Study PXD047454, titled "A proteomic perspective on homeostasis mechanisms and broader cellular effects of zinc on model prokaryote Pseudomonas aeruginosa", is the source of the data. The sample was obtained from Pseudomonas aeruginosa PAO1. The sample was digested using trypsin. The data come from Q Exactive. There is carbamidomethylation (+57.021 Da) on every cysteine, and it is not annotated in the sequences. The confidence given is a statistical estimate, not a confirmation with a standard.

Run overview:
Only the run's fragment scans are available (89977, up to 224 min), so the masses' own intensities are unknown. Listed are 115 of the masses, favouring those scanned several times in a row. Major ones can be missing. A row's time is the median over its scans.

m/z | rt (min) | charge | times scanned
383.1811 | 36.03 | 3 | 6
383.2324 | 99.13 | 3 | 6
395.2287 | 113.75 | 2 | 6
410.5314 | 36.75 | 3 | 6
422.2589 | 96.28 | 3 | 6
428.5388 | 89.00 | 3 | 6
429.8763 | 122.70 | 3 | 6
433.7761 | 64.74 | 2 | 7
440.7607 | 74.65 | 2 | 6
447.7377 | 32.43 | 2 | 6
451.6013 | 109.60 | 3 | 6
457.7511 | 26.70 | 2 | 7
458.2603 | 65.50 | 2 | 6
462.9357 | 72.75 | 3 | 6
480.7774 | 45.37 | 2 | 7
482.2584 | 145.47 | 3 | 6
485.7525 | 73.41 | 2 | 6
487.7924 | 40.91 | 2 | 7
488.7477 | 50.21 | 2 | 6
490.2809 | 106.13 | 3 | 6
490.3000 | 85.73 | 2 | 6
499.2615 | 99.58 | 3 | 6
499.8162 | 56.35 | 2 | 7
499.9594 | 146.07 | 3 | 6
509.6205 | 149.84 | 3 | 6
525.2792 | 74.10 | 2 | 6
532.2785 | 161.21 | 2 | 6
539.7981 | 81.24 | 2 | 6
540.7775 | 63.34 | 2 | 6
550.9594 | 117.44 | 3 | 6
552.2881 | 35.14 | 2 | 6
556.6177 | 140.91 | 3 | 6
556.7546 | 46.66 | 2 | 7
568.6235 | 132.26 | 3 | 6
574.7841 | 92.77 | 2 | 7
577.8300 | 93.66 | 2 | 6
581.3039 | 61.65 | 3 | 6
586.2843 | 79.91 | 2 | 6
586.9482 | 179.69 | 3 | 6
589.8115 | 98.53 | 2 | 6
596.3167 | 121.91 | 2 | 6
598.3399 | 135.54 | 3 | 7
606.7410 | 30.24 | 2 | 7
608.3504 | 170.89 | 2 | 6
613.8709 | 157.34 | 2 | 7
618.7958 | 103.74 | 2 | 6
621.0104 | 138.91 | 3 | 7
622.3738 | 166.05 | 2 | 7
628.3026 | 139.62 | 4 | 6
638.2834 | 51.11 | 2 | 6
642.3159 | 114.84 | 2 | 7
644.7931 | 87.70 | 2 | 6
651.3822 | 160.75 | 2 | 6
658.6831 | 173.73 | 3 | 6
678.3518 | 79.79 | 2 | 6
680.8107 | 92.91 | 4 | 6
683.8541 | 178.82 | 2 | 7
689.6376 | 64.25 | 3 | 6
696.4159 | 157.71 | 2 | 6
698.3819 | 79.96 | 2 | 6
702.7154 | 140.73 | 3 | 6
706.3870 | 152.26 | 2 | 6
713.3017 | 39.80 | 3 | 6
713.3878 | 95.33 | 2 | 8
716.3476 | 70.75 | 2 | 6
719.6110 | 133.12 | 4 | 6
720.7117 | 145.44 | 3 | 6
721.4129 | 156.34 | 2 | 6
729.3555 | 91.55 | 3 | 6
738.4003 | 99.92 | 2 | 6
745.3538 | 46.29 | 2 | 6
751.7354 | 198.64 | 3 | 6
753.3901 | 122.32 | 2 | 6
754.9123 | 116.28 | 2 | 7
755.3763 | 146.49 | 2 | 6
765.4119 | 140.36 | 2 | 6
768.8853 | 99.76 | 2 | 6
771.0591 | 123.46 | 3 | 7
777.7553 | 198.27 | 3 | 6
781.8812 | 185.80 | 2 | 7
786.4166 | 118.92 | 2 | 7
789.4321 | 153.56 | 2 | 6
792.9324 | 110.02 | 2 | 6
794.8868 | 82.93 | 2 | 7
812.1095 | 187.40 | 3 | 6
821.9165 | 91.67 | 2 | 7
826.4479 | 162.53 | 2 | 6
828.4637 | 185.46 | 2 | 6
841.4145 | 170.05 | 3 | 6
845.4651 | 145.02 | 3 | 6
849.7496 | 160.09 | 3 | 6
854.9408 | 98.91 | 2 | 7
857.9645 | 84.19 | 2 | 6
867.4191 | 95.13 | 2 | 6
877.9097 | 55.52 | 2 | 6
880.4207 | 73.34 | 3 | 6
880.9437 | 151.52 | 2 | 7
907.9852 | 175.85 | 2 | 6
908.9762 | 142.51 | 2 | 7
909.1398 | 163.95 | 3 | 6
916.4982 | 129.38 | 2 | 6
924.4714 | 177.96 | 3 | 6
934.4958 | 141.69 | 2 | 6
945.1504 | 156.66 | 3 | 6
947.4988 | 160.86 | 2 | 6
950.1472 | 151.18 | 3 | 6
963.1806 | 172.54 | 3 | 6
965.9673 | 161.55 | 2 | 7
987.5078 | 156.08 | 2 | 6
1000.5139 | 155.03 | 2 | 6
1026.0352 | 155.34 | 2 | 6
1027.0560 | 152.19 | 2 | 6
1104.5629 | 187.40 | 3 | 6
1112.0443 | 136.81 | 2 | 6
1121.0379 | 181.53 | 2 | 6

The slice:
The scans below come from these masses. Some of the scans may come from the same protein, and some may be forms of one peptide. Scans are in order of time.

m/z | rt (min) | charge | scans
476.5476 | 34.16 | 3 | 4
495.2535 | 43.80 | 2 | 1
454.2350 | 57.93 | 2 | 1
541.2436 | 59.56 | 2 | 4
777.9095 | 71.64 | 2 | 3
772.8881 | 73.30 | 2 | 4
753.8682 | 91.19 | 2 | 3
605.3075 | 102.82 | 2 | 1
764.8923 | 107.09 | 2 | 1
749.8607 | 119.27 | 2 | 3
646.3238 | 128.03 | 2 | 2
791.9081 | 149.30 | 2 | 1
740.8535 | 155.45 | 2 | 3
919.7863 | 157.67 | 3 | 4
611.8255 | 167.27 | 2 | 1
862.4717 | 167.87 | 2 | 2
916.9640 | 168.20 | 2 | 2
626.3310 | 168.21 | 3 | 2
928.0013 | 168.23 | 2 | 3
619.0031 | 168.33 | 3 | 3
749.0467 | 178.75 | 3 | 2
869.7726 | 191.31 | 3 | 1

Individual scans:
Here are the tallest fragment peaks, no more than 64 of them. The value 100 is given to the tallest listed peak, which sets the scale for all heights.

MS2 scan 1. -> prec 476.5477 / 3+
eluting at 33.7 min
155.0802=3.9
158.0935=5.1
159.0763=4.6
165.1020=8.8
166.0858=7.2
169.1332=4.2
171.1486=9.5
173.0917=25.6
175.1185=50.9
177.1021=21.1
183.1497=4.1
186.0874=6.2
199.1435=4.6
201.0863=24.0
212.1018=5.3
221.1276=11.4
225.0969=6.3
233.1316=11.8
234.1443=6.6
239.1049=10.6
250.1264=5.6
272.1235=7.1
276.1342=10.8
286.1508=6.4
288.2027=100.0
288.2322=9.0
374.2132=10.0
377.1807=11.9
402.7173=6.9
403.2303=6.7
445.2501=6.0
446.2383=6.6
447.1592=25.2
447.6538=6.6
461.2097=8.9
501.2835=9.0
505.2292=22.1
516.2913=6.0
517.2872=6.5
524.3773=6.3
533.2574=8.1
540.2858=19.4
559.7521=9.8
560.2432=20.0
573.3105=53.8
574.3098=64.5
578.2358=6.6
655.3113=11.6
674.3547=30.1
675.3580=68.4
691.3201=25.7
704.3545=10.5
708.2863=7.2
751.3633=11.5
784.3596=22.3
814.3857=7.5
Fragment matches: 288.20 (y2+), 175.12 (y1+), 784.36 (y6+), 560.24 (y9-NH3++), 540.29 (y4+), 655.31 (y5+), 559.75 (y9-H2O++), 461.21 (y7++), 403.23 (y3+), 158.09 (y1-NH3+)
Potential peptides:
- SGFQSHEDHDLR | 99%
Source protein: Ferric aerobactin receptor (PA4675, Q9HVC0)
Probably co-isolated: GAFTGAAAQR (2+), giving 276.13 (b3+), 374.21 (y3+), 377.18 (b4+), 445.25 (y4+), 516.29 (y5+), 573.31 (y6+), 674.35 (y7+)

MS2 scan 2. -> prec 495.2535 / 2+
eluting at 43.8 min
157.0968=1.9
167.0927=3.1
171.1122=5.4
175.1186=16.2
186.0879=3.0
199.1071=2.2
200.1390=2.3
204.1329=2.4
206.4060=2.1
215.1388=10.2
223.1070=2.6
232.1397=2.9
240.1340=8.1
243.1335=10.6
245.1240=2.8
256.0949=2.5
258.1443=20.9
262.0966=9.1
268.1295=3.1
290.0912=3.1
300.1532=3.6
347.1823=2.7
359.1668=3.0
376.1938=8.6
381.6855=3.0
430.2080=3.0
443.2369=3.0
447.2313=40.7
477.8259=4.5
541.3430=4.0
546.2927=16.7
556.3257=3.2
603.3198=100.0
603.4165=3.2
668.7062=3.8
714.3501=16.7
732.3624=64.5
Fragment matches: 603.32 (y6+), 732.36 (y7+), 447.23 (y4+), 258.14 (b3+), 714.35 (y7-H2O+), 546.29 (y5+), 175.12 (y1+), 243.13 (int(LE)), 215.14 (int(LE-CO)), 376.19 (y3+), 240.13 (b3-H2O+), 171.11 (int(GL)), 300.15 (int(GLE)), 359.17 (y3-NH3+), 186.09 (int(AN)), 430.21 (y4-NH3+), 245.12 (y2-NH3+), 157.10 (int(GV))
Potential peptides:
- SGLEGVANSR | 99%
Source protein: TldD/PmbA family protein (PA2529, Q9I0V4)

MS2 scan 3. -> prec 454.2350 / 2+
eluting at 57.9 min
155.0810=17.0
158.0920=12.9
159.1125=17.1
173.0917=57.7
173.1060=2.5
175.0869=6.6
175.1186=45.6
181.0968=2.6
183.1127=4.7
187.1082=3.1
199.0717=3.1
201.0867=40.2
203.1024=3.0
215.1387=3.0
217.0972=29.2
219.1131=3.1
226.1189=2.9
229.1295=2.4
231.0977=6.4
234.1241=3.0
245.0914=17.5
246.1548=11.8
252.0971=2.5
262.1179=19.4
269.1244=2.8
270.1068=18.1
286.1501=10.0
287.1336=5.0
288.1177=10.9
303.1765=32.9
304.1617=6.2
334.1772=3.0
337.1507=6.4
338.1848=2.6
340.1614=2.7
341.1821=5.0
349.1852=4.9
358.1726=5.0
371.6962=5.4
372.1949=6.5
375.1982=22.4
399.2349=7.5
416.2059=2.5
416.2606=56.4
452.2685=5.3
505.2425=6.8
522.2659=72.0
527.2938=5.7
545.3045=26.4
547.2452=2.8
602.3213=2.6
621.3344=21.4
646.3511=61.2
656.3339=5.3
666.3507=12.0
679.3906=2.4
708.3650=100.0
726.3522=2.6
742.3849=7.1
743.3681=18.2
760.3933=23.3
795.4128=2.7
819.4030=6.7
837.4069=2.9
Fragment matches: 646.35 (y6+), 416.26 (y4+), 175.12 (y1+), 303.18 (y3+), 545.30 (y5+), 760.39 (y7+), 262.12 (b2+), 743.37 (y7-NH3+), 245.09 (b2-NH3+), 158.09 (y1-NH3+), 246.15 (y2+), 286.15 (y3-NH3+), 399.23 (y4-NH3+), 742.38 (y7-H2O+), 231.10 (int(TE)), 527.29 (y5-H2O+), 371.70 (y7-H2O++), 203.10 (int(TE-CO)), 234.12 (a2+), 229.13 (y2-NH3+)
Potential peptides:
- FNTELGAR | 99%
Source protein: Ferric aerobactin receptor (PA4675, Q9HVC0)
Probably co-isolated: AESVFAER (2+), giving 201.09 (b2+), 288.12 (b3+), 304.16 (y2+), 375.20 (y3+), 522.27 (y4+), 621.33 (y5+), 708.37 (y6+), 837.41 (y7+)

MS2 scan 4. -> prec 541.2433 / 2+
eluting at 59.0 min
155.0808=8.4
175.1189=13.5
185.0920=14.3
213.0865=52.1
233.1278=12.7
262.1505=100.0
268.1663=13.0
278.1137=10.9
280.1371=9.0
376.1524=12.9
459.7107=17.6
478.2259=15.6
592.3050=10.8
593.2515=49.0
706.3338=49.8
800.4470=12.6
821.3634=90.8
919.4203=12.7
Fragment matches: 262.15 (y2+), 821.36 (y7+), 213.09 (int(PD)), 706.33 (y6+), 593.25 (y5+), 459.71 (y8++), 478.23 (y4+), 185.09 (int(PD-CO)), 175.12 (y1+), 376.15 (b3+), 233.13 (a2+)
Potential peptides:
- YPDIDTDSR | 99%
Source protein: Ferric aerobactin receptor (PA4675, Q9HVC0)

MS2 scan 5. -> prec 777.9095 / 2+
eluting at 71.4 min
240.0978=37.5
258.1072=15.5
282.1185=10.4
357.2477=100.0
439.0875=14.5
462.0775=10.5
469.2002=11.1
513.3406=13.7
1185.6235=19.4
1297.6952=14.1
Fragment matches: 357.25 (y3+), 240.10 (b2-H2O+), 258.11 (b2+), 1297.70 (y12+), 513.34 (y5+), 469.20 (b4-NH3+)
Potential peptides:
- EQLDQQTQAGVPLK | 60%
Source protein: Ferric aerobactin receptor (PA4675, Q9HVC0), if the peptide is right

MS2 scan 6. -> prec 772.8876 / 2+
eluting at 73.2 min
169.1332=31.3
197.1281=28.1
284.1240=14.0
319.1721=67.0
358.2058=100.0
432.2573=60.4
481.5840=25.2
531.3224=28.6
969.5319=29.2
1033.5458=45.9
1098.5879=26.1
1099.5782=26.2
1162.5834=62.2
Fragment matches: 319.17 (y3+), 1162.58 (y10+), 432.26 (y4+), 1033.55 (y9+), 169.13 (int(PV-CO)), 531.32 (y5+), 197.13 (int(PV)), 1098.59 (y10-CH4SO+), 284.12 (b3+)
Potential peptides:
- ADPVEQQM(ox)VVIGSR | 90%
Source protein: Ferric aerobactin receptor (PA4675, Q9HVC0)

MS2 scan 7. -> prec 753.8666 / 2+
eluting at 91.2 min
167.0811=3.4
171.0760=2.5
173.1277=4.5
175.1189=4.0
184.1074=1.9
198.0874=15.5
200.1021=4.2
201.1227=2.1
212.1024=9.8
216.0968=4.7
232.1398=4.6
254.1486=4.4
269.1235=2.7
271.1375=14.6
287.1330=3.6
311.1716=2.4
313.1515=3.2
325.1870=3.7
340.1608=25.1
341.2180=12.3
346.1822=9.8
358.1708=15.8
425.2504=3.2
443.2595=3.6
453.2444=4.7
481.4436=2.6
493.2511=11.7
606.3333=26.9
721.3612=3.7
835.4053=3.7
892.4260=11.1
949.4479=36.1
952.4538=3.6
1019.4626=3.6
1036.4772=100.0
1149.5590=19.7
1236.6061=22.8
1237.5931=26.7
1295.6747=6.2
Fragment matches: 1036.48 (y10+), 949.45 (y9+), 606.33 (y5+), 340.16 (b4-H2O+), 1236.61 (y12+), 1149.56 (y11+), 358.17 (b4+), 198.09 (int(QS-H2O)), 271.14 (b3+), 493.25 (y4+), 892.43 (y8+), 346.18 (y3+), 216.10 (int(QS)), 453.24 (b5-H2O+), 232.14 (y2+), 173.13 (int(SI-CO)), 200.10 (int(AQ)), 175.12 (y1+), 835.41 (y7+), 721.36 (y6+), 287.13 (int(AQS)), 269.12 (int(AQS-H2O)), 201.12 (int(SI))
Potential peptides:
- AAQSISGGNDLFNGR | 99%
Source protein: Ferric aerobactin receptor (PA4675, Q9HVC0)

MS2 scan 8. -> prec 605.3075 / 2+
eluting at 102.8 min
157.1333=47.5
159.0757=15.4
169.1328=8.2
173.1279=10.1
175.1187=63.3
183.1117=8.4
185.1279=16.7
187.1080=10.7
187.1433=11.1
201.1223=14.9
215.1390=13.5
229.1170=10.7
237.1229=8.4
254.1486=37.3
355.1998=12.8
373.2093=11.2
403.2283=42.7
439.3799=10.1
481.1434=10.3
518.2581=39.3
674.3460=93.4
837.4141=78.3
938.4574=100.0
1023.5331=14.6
Fragment matches: 938.46 (y8+), 674.35 (y6+), 837.41 (y7+), 175.12 (y1+), 403.23 (y3+), 518.26 (y4+), 254.15 (b3-H2O+), 159.08 (b2+), 201.12 (int(SL)), 215.14 (int(LT)), 355.20 (b4-H2O+), 373.21 (b4+), 187.14 (int(LT-CO)), 229.12 (int(DL)), 173.13 (int(SL-CO)), 183.11 (int(SL-H2O))
Potential peptides:
- ASLTYGVDLDR | 99%
Source protein: Ferric aerobactin receptor (PA4675, Q9HVC0)

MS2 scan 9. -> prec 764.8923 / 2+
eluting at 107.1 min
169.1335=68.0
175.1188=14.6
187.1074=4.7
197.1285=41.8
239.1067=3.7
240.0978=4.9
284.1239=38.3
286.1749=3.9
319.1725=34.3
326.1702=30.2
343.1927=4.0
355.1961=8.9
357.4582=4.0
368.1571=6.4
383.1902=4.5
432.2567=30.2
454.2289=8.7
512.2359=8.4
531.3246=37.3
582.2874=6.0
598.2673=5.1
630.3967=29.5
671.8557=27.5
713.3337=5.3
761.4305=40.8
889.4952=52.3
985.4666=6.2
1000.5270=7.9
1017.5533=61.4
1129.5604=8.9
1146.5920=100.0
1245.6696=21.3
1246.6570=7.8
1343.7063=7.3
Relative to scan 6, the neutral mass is about 15.99 Da lighter. The peaks in common include scan 6's b3+, y3+, y4+ and y5+. Moved by the same mass: scan 6's y9+ to 1017.55, y10+ to 1146.59.
Fragment matches: 1146.59 (y10+), 169.13 (int(PV-CO)), 1017.55 (y9+), 889.50 (y8+), 197.13 (int(PV)), 761.43 (y7+), 284.12 (b3+), 531.32 (y5+), 319.17 (y3+), 432.26 (y4+), 326.17 (int(PVE)), 630.40 (y6+), 671.86 (y12++), 1245.67 (y11+), 175.12 (y1+), 355.20 (a4+), 1129.56 (y10-NH3+), 454.23 (int(PVEQ)), 512.24 (b5+), 1000.53 (y9-NH3+), 582.29 (int(PVEQQ)), 713.33 (int(PVEQQM)), 383.19 (b4+)
Potential peptides:
- ADPVEQQMVVIGSR | 99%
Source protein: Ferric aerobactin receptor (PA4675, Q9HVC0)

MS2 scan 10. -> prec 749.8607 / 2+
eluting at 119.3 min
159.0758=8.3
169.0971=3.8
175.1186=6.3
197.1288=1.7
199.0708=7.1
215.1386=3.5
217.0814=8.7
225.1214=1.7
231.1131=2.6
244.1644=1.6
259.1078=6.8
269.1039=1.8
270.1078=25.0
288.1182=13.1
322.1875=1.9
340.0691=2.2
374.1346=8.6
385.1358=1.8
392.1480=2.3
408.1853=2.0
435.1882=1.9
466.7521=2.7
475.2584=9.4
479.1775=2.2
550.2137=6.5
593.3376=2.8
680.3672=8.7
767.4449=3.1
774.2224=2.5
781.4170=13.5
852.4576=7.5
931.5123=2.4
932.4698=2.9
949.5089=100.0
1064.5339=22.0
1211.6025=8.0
Fragment matches: 949.51 (y9+), 270.11 (b3-H2O+), 1064.53 (y10+), 781.42 (y7+), 288.12 (b3+), 475.26 (y9++), 217.08 (int(SE)), 680.37 (y6+), 159.08 (b2+), 1211.60 (y11+), 852.46 (y8+), 199.07 (int(SE-H2O)), 550.21 (b5+), 175.12 (y1+), 169.10 (int(PA)), 593.34 (y5+), 479.18 (int(SEFD)), 435.19 (b4+), 322.19 (y2+)
Potential peptides:
- ASEFDPATSTAVFR | 99%
Source protein: Transcriptional regulator MexT (mexT, Q9I0Z0)

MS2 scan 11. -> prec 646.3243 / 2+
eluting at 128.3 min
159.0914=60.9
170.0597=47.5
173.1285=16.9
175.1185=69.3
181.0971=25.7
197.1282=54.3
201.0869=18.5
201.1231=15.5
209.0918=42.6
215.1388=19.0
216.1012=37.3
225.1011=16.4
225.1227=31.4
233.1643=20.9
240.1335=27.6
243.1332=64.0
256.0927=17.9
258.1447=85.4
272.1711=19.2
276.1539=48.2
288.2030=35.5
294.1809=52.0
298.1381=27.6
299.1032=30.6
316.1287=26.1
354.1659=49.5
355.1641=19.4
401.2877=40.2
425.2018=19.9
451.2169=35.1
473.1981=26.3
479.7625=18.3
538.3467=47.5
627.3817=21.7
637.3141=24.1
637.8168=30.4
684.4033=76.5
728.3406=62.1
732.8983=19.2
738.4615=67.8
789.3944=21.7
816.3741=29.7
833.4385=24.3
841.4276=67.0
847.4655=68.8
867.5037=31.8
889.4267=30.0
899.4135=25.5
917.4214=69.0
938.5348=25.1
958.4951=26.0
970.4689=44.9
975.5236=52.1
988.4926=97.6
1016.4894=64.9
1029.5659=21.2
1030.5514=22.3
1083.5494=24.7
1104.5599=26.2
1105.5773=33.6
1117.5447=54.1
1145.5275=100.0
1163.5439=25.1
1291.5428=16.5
Fragment matches: -
Potential peptides: not identified
Some peaks fit a peptide that may have been co-isolated: WEQYGPELLR (2+), giving 175.12 (y1+), 288.20 (y2+), 316.13 (b2+), 401.29 (y3+), 627.38 (y5+), 684.40 (y6+), 847.47 (y7+), 975.52 (y8+)

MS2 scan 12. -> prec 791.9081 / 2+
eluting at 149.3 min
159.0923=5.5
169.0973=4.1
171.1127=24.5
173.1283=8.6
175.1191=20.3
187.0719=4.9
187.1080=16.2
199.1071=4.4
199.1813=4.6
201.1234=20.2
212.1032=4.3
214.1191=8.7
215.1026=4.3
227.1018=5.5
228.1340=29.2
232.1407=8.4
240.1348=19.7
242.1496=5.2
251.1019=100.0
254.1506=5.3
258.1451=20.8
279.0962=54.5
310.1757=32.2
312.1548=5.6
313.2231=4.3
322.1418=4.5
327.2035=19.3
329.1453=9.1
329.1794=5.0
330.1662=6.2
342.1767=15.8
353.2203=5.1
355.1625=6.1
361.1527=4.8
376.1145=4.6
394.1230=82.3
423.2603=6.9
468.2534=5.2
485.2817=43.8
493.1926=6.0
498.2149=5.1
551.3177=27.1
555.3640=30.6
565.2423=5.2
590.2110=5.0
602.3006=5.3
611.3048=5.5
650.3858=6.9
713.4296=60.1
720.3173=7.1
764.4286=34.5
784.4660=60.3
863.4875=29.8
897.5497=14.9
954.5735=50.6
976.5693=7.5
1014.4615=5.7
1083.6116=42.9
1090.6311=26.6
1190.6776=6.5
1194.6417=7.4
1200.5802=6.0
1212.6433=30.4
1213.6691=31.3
Fragment matches: 251.10 (a2+), 394.12 (b3+), 279.10 (b2+), 764.43 (y7+), 310.18 (y2+), 863.49 (y8+), 228.13 (int(VGA)), 551.32 (y5+), 1090.63 (y10+), 327.20 (int(VNL)), 342.18 (int(NVGA)), 329.15 (int(DVN)), 720.32 (b6+), 423.26 (y3+), 650.39 (y6+), 493.19 (b4+), 242.15 (int(GAI)), 590.21 (b5-NH3+), 376.11 (b3-H2O+)
Potential peptides:
- DYDVNLVNVGAIYK | 99%
Source protein: Ferric aerobactin receptor (PA4675, Q9HVC0)
Probably co-isolated: VASLEEGLAGTPLLGR (2+), giving 171.11 (b2+), 175.12 (y1+), 232.14 (y2+), 258.15 (b3+), 555.36 (y5+), 713.43 (y7+), 784.47 (y8+), 897.55 (y9+), 954.57 (y10+), 1083.61 (y11+)

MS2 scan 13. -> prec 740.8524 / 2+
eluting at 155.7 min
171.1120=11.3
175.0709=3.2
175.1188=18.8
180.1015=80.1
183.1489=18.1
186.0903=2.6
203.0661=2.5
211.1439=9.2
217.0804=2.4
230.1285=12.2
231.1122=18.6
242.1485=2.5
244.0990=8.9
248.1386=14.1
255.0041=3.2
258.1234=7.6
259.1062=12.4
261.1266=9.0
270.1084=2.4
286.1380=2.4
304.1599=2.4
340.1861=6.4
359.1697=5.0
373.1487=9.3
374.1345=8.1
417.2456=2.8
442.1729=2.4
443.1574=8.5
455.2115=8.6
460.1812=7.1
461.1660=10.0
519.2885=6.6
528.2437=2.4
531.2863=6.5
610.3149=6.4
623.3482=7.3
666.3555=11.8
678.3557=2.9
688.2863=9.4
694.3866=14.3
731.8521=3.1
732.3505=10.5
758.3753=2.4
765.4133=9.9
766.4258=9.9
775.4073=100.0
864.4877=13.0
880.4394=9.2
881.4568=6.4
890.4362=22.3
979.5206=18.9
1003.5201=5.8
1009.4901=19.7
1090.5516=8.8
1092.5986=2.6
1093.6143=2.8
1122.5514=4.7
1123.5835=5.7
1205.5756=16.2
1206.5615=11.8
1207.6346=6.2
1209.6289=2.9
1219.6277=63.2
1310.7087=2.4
Fragment matches: 775.41 (y6+), 890.44 (y7+), 175.12 (y1+), 1205.58 (y10+), 248.14 (a2+), 259.11 (b2-NH3+), 461.17 (b4-NH3+), 688.29 (b6-H2O+), 373.15 (b3-H2O+), 1090.55 (y9+), 374.13 (b3-NH3+), 258.12 (b2-H2O+), 460.18 (b4-H2O+), 531.29 (y4+), 1003.52 (y8+), 359.17 (int(PFN)), 731.85 (p-H2O++), 678.36 (y5+), 417.25 (y3+), 304.16 (y2+), 758.38 (y6-NH3+)
Potential peptides:
- QFDSIDPFNIER | 90%
Source protein: Ferric aerobactin receptor (PA4675, Q9HVC0)

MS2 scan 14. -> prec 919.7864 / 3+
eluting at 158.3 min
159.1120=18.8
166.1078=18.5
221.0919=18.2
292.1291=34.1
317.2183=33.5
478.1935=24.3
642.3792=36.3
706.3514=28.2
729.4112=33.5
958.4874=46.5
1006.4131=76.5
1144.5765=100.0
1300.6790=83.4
Fragment matches: 1144.58 (y11+), 1300.68 (y13+), 1006.41 (b10+), 958.49 (y9+), 642.38 (y6+), 292.13 (b3+), 317.22 (y3+), 729.41 (y7+), 706.35 (y14-NH3++), 478.19 (b5+), 159.11 (y3++), 221.09 (b2+)
Potential peptides:
- YGAADGNGHYPLLQGVSVNDSPLDGIK | 90%
Source protein: Ferric aerobactin receptor (PA4675, Q9HVC0)

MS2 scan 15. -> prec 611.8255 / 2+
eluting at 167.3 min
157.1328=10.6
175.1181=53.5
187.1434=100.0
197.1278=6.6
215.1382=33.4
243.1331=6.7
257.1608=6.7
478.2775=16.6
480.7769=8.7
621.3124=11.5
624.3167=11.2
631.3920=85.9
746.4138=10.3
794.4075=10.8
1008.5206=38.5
Fragment matches: 187.14 (a2+), 631.39 (y5+), 175.12 (y1+), 1008.52 (y8+), 215.14 (b2+), 746.41 (y6+), 257.16 (y2-NH3+), 197.13 (b2-H2O+)
Potential peptides:
- TLFDDPLFVR | 90%
Source protein: Transcriptional regulator MexT (mexT, Q9I0Z0)

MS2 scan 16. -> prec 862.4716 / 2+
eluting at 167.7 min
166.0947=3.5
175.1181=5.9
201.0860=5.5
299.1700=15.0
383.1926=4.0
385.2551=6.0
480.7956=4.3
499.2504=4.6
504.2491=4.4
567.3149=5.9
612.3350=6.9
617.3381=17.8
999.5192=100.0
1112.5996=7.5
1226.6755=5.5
Fragment matches: 999.52 (y10+), 617.34 (y6+), 299.17 (int(LGQ)), 1112.60 (y11+), 612.34 (b6+), 175.12 (y1+), 201.09 (b2+), 499.25 (b5+), 504.25 (y5+), 383.19 (int(PGLD))
Potential peptides:
- EALGQLIPGLDIGSQGR | 90%
Source protein: Ferric aerobactin receptor (PA4675, Q9HVC0)

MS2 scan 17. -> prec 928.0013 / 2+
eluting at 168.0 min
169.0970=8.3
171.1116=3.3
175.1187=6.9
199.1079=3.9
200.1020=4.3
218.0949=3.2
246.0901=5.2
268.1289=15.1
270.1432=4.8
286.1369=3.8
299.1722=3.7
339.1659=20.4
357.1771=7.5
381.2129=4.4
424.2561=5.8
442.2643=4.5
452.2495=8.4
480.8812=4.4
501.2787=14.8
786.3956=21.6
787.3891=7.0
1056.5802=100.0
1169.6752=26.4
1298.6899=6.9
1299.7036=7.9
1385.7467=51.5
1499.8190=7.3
Fragment matches: 1056.58 (y9+), 1385.75 (y12+), 1169.68 (y10+), 339.17 (b4-H2O+), 268.13 (int(PTS-H2O)), 452.25 (b5-H2O+), 169.10 (b2+), 1299.70 (y11+ iso1), 357.18 (b4+), 175.12 (y1+), 1298.69 (y11+), 270.14 (b3+), 199.11 (int(PT)), 286.14 (int(PTS)), 171.11 (int(PT-CO))
Potential peptides:
- APTSISELPGTVWVIER | 99%
Source protein: Ferric aerobactin receptor (PA4675, Q9HVC0)

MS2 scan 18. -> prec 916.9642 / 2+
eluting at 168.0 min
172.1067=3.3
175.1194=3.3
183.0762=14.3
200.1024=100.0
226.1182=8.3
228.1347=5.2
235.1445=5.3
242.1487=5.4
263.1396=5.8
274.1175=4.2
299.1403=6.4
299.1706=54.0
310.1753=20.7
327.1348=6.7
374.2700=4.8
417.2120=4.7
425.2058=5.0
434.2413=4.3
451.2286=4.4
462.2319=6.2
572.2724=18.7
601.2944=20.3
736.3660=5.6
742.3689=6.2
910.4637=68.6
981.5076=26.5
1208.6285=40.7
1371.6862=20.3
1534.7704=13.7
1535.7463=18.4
Fragment matches: 200.10 (b2+), 910.46 (y8+), 299.17 (b3+), 1208.63 (y12+), 981.51 (y9+), 310.18 (y2+), 601.29 (int(PAGLFD)), 1371.69 (y13+), 572.27 (y4+), 183.08 (b2-NH3+), 1534.77 (y14+), 226.12 (int(PAG)), 327.13 (int(YY)), 299.14 (int(YY-CO)), 462.23 (b4+), 742.37 (y6+), 263.14 (int(VY)), 242.15 (int(GLA)), 235.14 (int(VY-CO)), 228.13 (int(QV)), 425.21 (y3+), 434.24 (a4+), 172.11 (a2+)
Potential peptides:
- AQVYYGGLAPAGLFDYK | 99%
Source protein: Ferric aerobactin receptor (PA4675, Q9HVC0)

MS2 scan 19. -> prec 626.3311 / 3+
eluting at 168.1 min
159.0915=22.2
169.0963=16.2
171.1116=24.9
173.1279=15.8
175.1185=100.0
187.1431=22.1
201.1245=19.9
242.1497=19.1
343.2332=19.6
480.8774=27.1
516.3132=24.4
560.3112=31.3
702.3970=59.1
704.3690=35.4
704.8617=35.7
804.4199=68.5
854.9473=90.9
Fragment matches: 175.12 (y1+), 854.95 (y15++), 804.42 (y14++), 702.40 (y5+), 704.37 (y12++), 516.31 (y4+), 159.09 (imm(W)), 201.12 (int(SI)), 242.15 (a3+), 169.10 (b2+), 173.13 (int(SI-CO))
Potential peptides:
- APTSISELPGTVWVIER plus a sodium ion in place of a proton (+21.982 Da), site not determined | 40%
Source protein: Ferric aerobactin receptor (PA4675, Q9HVC0), if the peptide is right

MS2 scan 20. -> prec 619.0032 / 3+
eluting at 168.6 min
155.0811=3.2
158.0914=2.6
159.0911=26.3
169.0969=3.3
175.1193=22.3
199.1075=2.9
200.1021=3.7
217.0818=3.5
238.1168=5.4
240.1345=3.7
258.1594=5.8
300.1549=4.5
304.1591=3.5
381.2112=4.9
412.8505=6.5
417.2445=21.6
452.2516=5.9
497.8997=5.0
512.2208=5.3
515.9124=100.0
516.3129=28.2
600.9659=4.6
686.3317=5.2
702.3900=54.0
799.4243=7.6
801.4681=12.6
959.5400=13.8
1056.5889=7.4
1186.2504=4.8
The same neutral mass as scan 17, in a different charge state. Recurring here: scan 17's b2+, y1+ and y9+.
Fragment matches: 702.39 (y5+), 516.31 (y4+), 159.09 (imm(W)), 175.12 (y1+), 417.24 (y3+), 959.54 (y8+), 801.47 (y6+), 799.42 (b8+), 1056.59 (y9+), 452.25 (b5-H2O+), 686.33 (b7+), 304.16 (y2+), 217.08 (int(SE)), 169.10 (b2+), 155.08 (int(PG)), 199.11 (int(PT)), 158.09 (y1-NH3+)
Potential peptides:
- APTSISELPGTVWVIER | 99%
Source protein: Ferric aerobactin receptor (PA4675, Q9HVC0)

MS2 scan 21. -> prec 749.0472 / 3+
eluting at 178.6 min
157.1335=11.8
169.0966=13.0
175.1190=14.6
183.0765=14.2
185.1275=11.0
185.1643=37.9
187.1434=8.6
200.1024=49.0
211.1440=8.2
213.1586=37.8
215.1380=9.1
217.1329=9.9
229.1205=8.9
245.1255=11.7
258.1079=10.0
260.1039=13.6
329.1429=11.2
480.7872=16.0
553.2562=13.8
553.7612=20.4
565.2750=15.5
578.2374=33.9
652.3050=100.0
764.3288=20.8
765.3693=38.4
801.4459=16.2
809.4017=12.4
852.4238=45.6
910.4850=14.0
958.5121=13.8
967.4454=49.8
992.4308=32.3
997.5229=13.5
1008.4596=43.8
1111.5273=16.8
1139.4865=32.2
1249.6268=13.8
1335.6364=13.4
Fragment matches: 652.31 (y6+), 967.45 (y9+), 200.10 (b2+), 852.42 (y8+), 565.28 (y5+), 175.12 (y1+), 183.08 (b2-NH3+), 910.49 (b8+), 997.52 (b9+), 1335.64 (y13+), 169.10 (int(PA)), 157.13 (int(AL-CO)), 245.13 (y2-NH3+), 329.14 (b3+), 185.13 (int(AL)), 258.11 (int(QE))
Potential peptides:
- AQEIFAHLSPALDSISTAMSR | 90%
Source protein: Transcriptional regulator MexT (mexT, Q9I0Z0)
Probably co-isolated: DAFMLHYNFPPFSVGECGR (3+), giving 578.24 (y5+), 764.33 (y7+), 992.43 (b8+), 1008.46 (y9+)

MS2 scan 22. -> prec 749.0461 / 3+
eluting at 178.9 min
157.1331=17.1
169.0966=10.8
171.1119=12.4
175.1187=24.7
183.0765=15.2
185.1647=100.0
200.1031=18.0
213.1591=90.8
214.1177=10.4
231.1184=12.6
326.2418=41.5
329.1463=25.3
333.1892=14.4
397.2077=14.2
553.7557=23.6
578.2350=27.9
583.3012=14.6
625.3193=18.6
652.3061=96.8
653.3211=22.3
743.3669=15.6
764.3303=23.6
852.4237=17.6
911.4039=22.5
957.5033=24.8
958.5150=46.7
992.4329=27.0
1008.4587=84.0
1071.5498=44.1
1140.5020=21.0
Same precursor as scan 21 and at about the same time. Shared peaks include that scan's b2+, b3+, y1+, y6+ and y8+.
Fragment matches: 652.31 (y6+), 329.15 (b3+), 175.12 (y1+), 200.10 (b2+), 852.42 (y8+), 743.37 (p-NH3+++), 183.08 (b2-NH3+), 583.30 (b11++), 397.21 (int(PALD))
Potential peptides:
- AQEIFAHLSPALDSISTAMSR | 90%
Source protein: Transcriptional regulator MexT (mexT, Q9I0Z0)
Probably co-isolated: DAFMLHYNFPPFSVGECGR (3+), giving 578.24 (y5+), 764.33 (y7+), 911.40 (y8+), 992.43 (b8+), 1008.46 (y9+)

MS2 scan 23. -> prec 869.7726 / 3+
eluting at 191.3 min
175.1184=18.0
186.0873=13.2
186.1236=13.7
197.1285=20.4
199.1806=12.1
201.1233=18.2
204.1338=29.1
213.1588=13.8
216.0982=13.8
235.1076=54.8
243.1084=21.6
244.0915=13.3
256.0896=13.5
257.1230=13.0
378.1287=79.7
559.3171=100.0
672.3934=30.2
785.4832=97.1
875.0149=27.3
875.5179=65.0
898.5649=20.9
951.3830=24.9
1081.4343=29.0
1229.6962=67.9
Fragment matches: 559.32 (y6+), 785.48 (y8+), 672.39 (y7+), 204.13 (y2+), 951.38 (b9+), 243.11 (int(NQ)), 898.56 (y9+), 216.10 (b2+), 186.12 (y2-H2O+), 186.09 (int(AN)), 257.12 (int(QQ))
Potential peptides:
- QSMSTDVSDFVAANQQILIANGLGK | 90%
Source protein: Ferric aerobactin receptor (PA4675, Q9HVC0)

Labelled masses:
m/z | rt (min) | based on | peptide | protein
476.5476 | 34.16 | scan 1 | SGFQSHEDHDLR | Ferric aerobactin receptor (Q9HVC0)
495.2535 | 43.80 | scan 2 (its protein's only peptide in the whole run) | SGLEGVANSR | TldD/PmbA family protein (Q9I0V4) (rests on one peptide)
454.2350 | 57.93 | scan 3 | FNTELGAR | Ferric aerobactin receptor (Q9HVC0)
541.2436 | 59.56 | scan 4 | YPDIDTDSR | Ferric aerobactin receptor (Q9HVC0)
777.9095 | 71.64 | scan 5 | EQLDQQTQAGVPLK (uncertain) | Ferric aerobactin receptor (Q9HVC0), if the peptide is right
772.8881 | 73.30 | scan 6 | ADPVEQQM(ox)VVIGSR | Ferric aerobactin receptor (Q9HVC0)
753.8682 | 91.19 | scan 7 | AAQSISGGNDLFNGR | Ferric aerobactin receptor (Q9HVC0)
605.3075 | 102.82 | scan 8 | ASLTYGVDLDR | Ferric aerobactin receptor (Q9HVC0)
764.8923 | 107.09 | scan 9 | ADPVEQQMVVIGSR | Ferric aerobactin receptor (Q9HVC0)
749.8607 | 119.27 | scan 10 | ASEFDPATSTAVFR | mexT
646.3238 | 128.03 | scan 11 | no label | -
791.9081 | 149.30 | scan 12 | DYDVNLVNVGAIYK | Ferric aerobactin receptor (Q9HVC0)
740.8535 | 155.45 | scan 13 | QFDSIDPFNIER | Ferric aerobactin receptor (Q9HVC0)
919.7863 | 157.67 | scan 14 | YGAADGNGHYPLLQGVSVNDSPLDGIK | Ferric aerobactin receptor (Q9HVC0)
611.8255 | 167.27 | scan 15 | TLFDDPLFVR | mexT
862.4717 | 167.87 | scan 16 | EALGQLIPGLDIGSQGR | Ferric aerobactin receptor (Q9HVC0)
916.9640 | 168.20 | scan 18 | AQVYYGGLAPAGLFDYK | Ferric aerobactin receptor (Q9HVC0)
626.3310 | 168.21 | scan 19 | APTSISELPGTVWVIER, carrying a sodium ion in place of a proton (+21.982 Da) at an undetermined site (only a guess) | Ferric aerobactin receptor (Q9HVC0), if the peptide is right
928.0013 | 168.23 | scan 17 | APTSISELPGTVWVIER | Ferric aerobactin receptor (Q9HVC0)
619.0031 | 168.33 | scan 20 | APTSISELPGTVWVIER | Ferric aerobactin receptor (Q9HVC0)
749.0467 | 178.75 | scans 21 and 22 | AQEIFAHLSPALDSISTAMSR | mexT
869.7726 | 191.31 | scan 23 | QSMSTDVSDFVAANQQILIANGLGK | Ferric aerobactin receptor (Q9HVC0)

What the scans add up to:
- Scans 1, 3, 4, 6, 7, 8, 9, 12, 13, 14, 16, 17, 18, 20 and 23: 13 peptides of Ferric aerobactin receptor (PA4675, Q9HVC0). These scans cover residues 29-59, 74-90, 120-131, 165-199, 371-381, 413-421, 444-468, 479-492, 521-547 and 712-728 of its 742 residues. Scans 5 and 19 may belong here too.
- Scans 10, 15, 21 and 22: 3 peptides of Transcriptional regulator MexT (mexT, Q9I0Z0). These scans cover residues 92-101 and 112-146 of its 347 residues.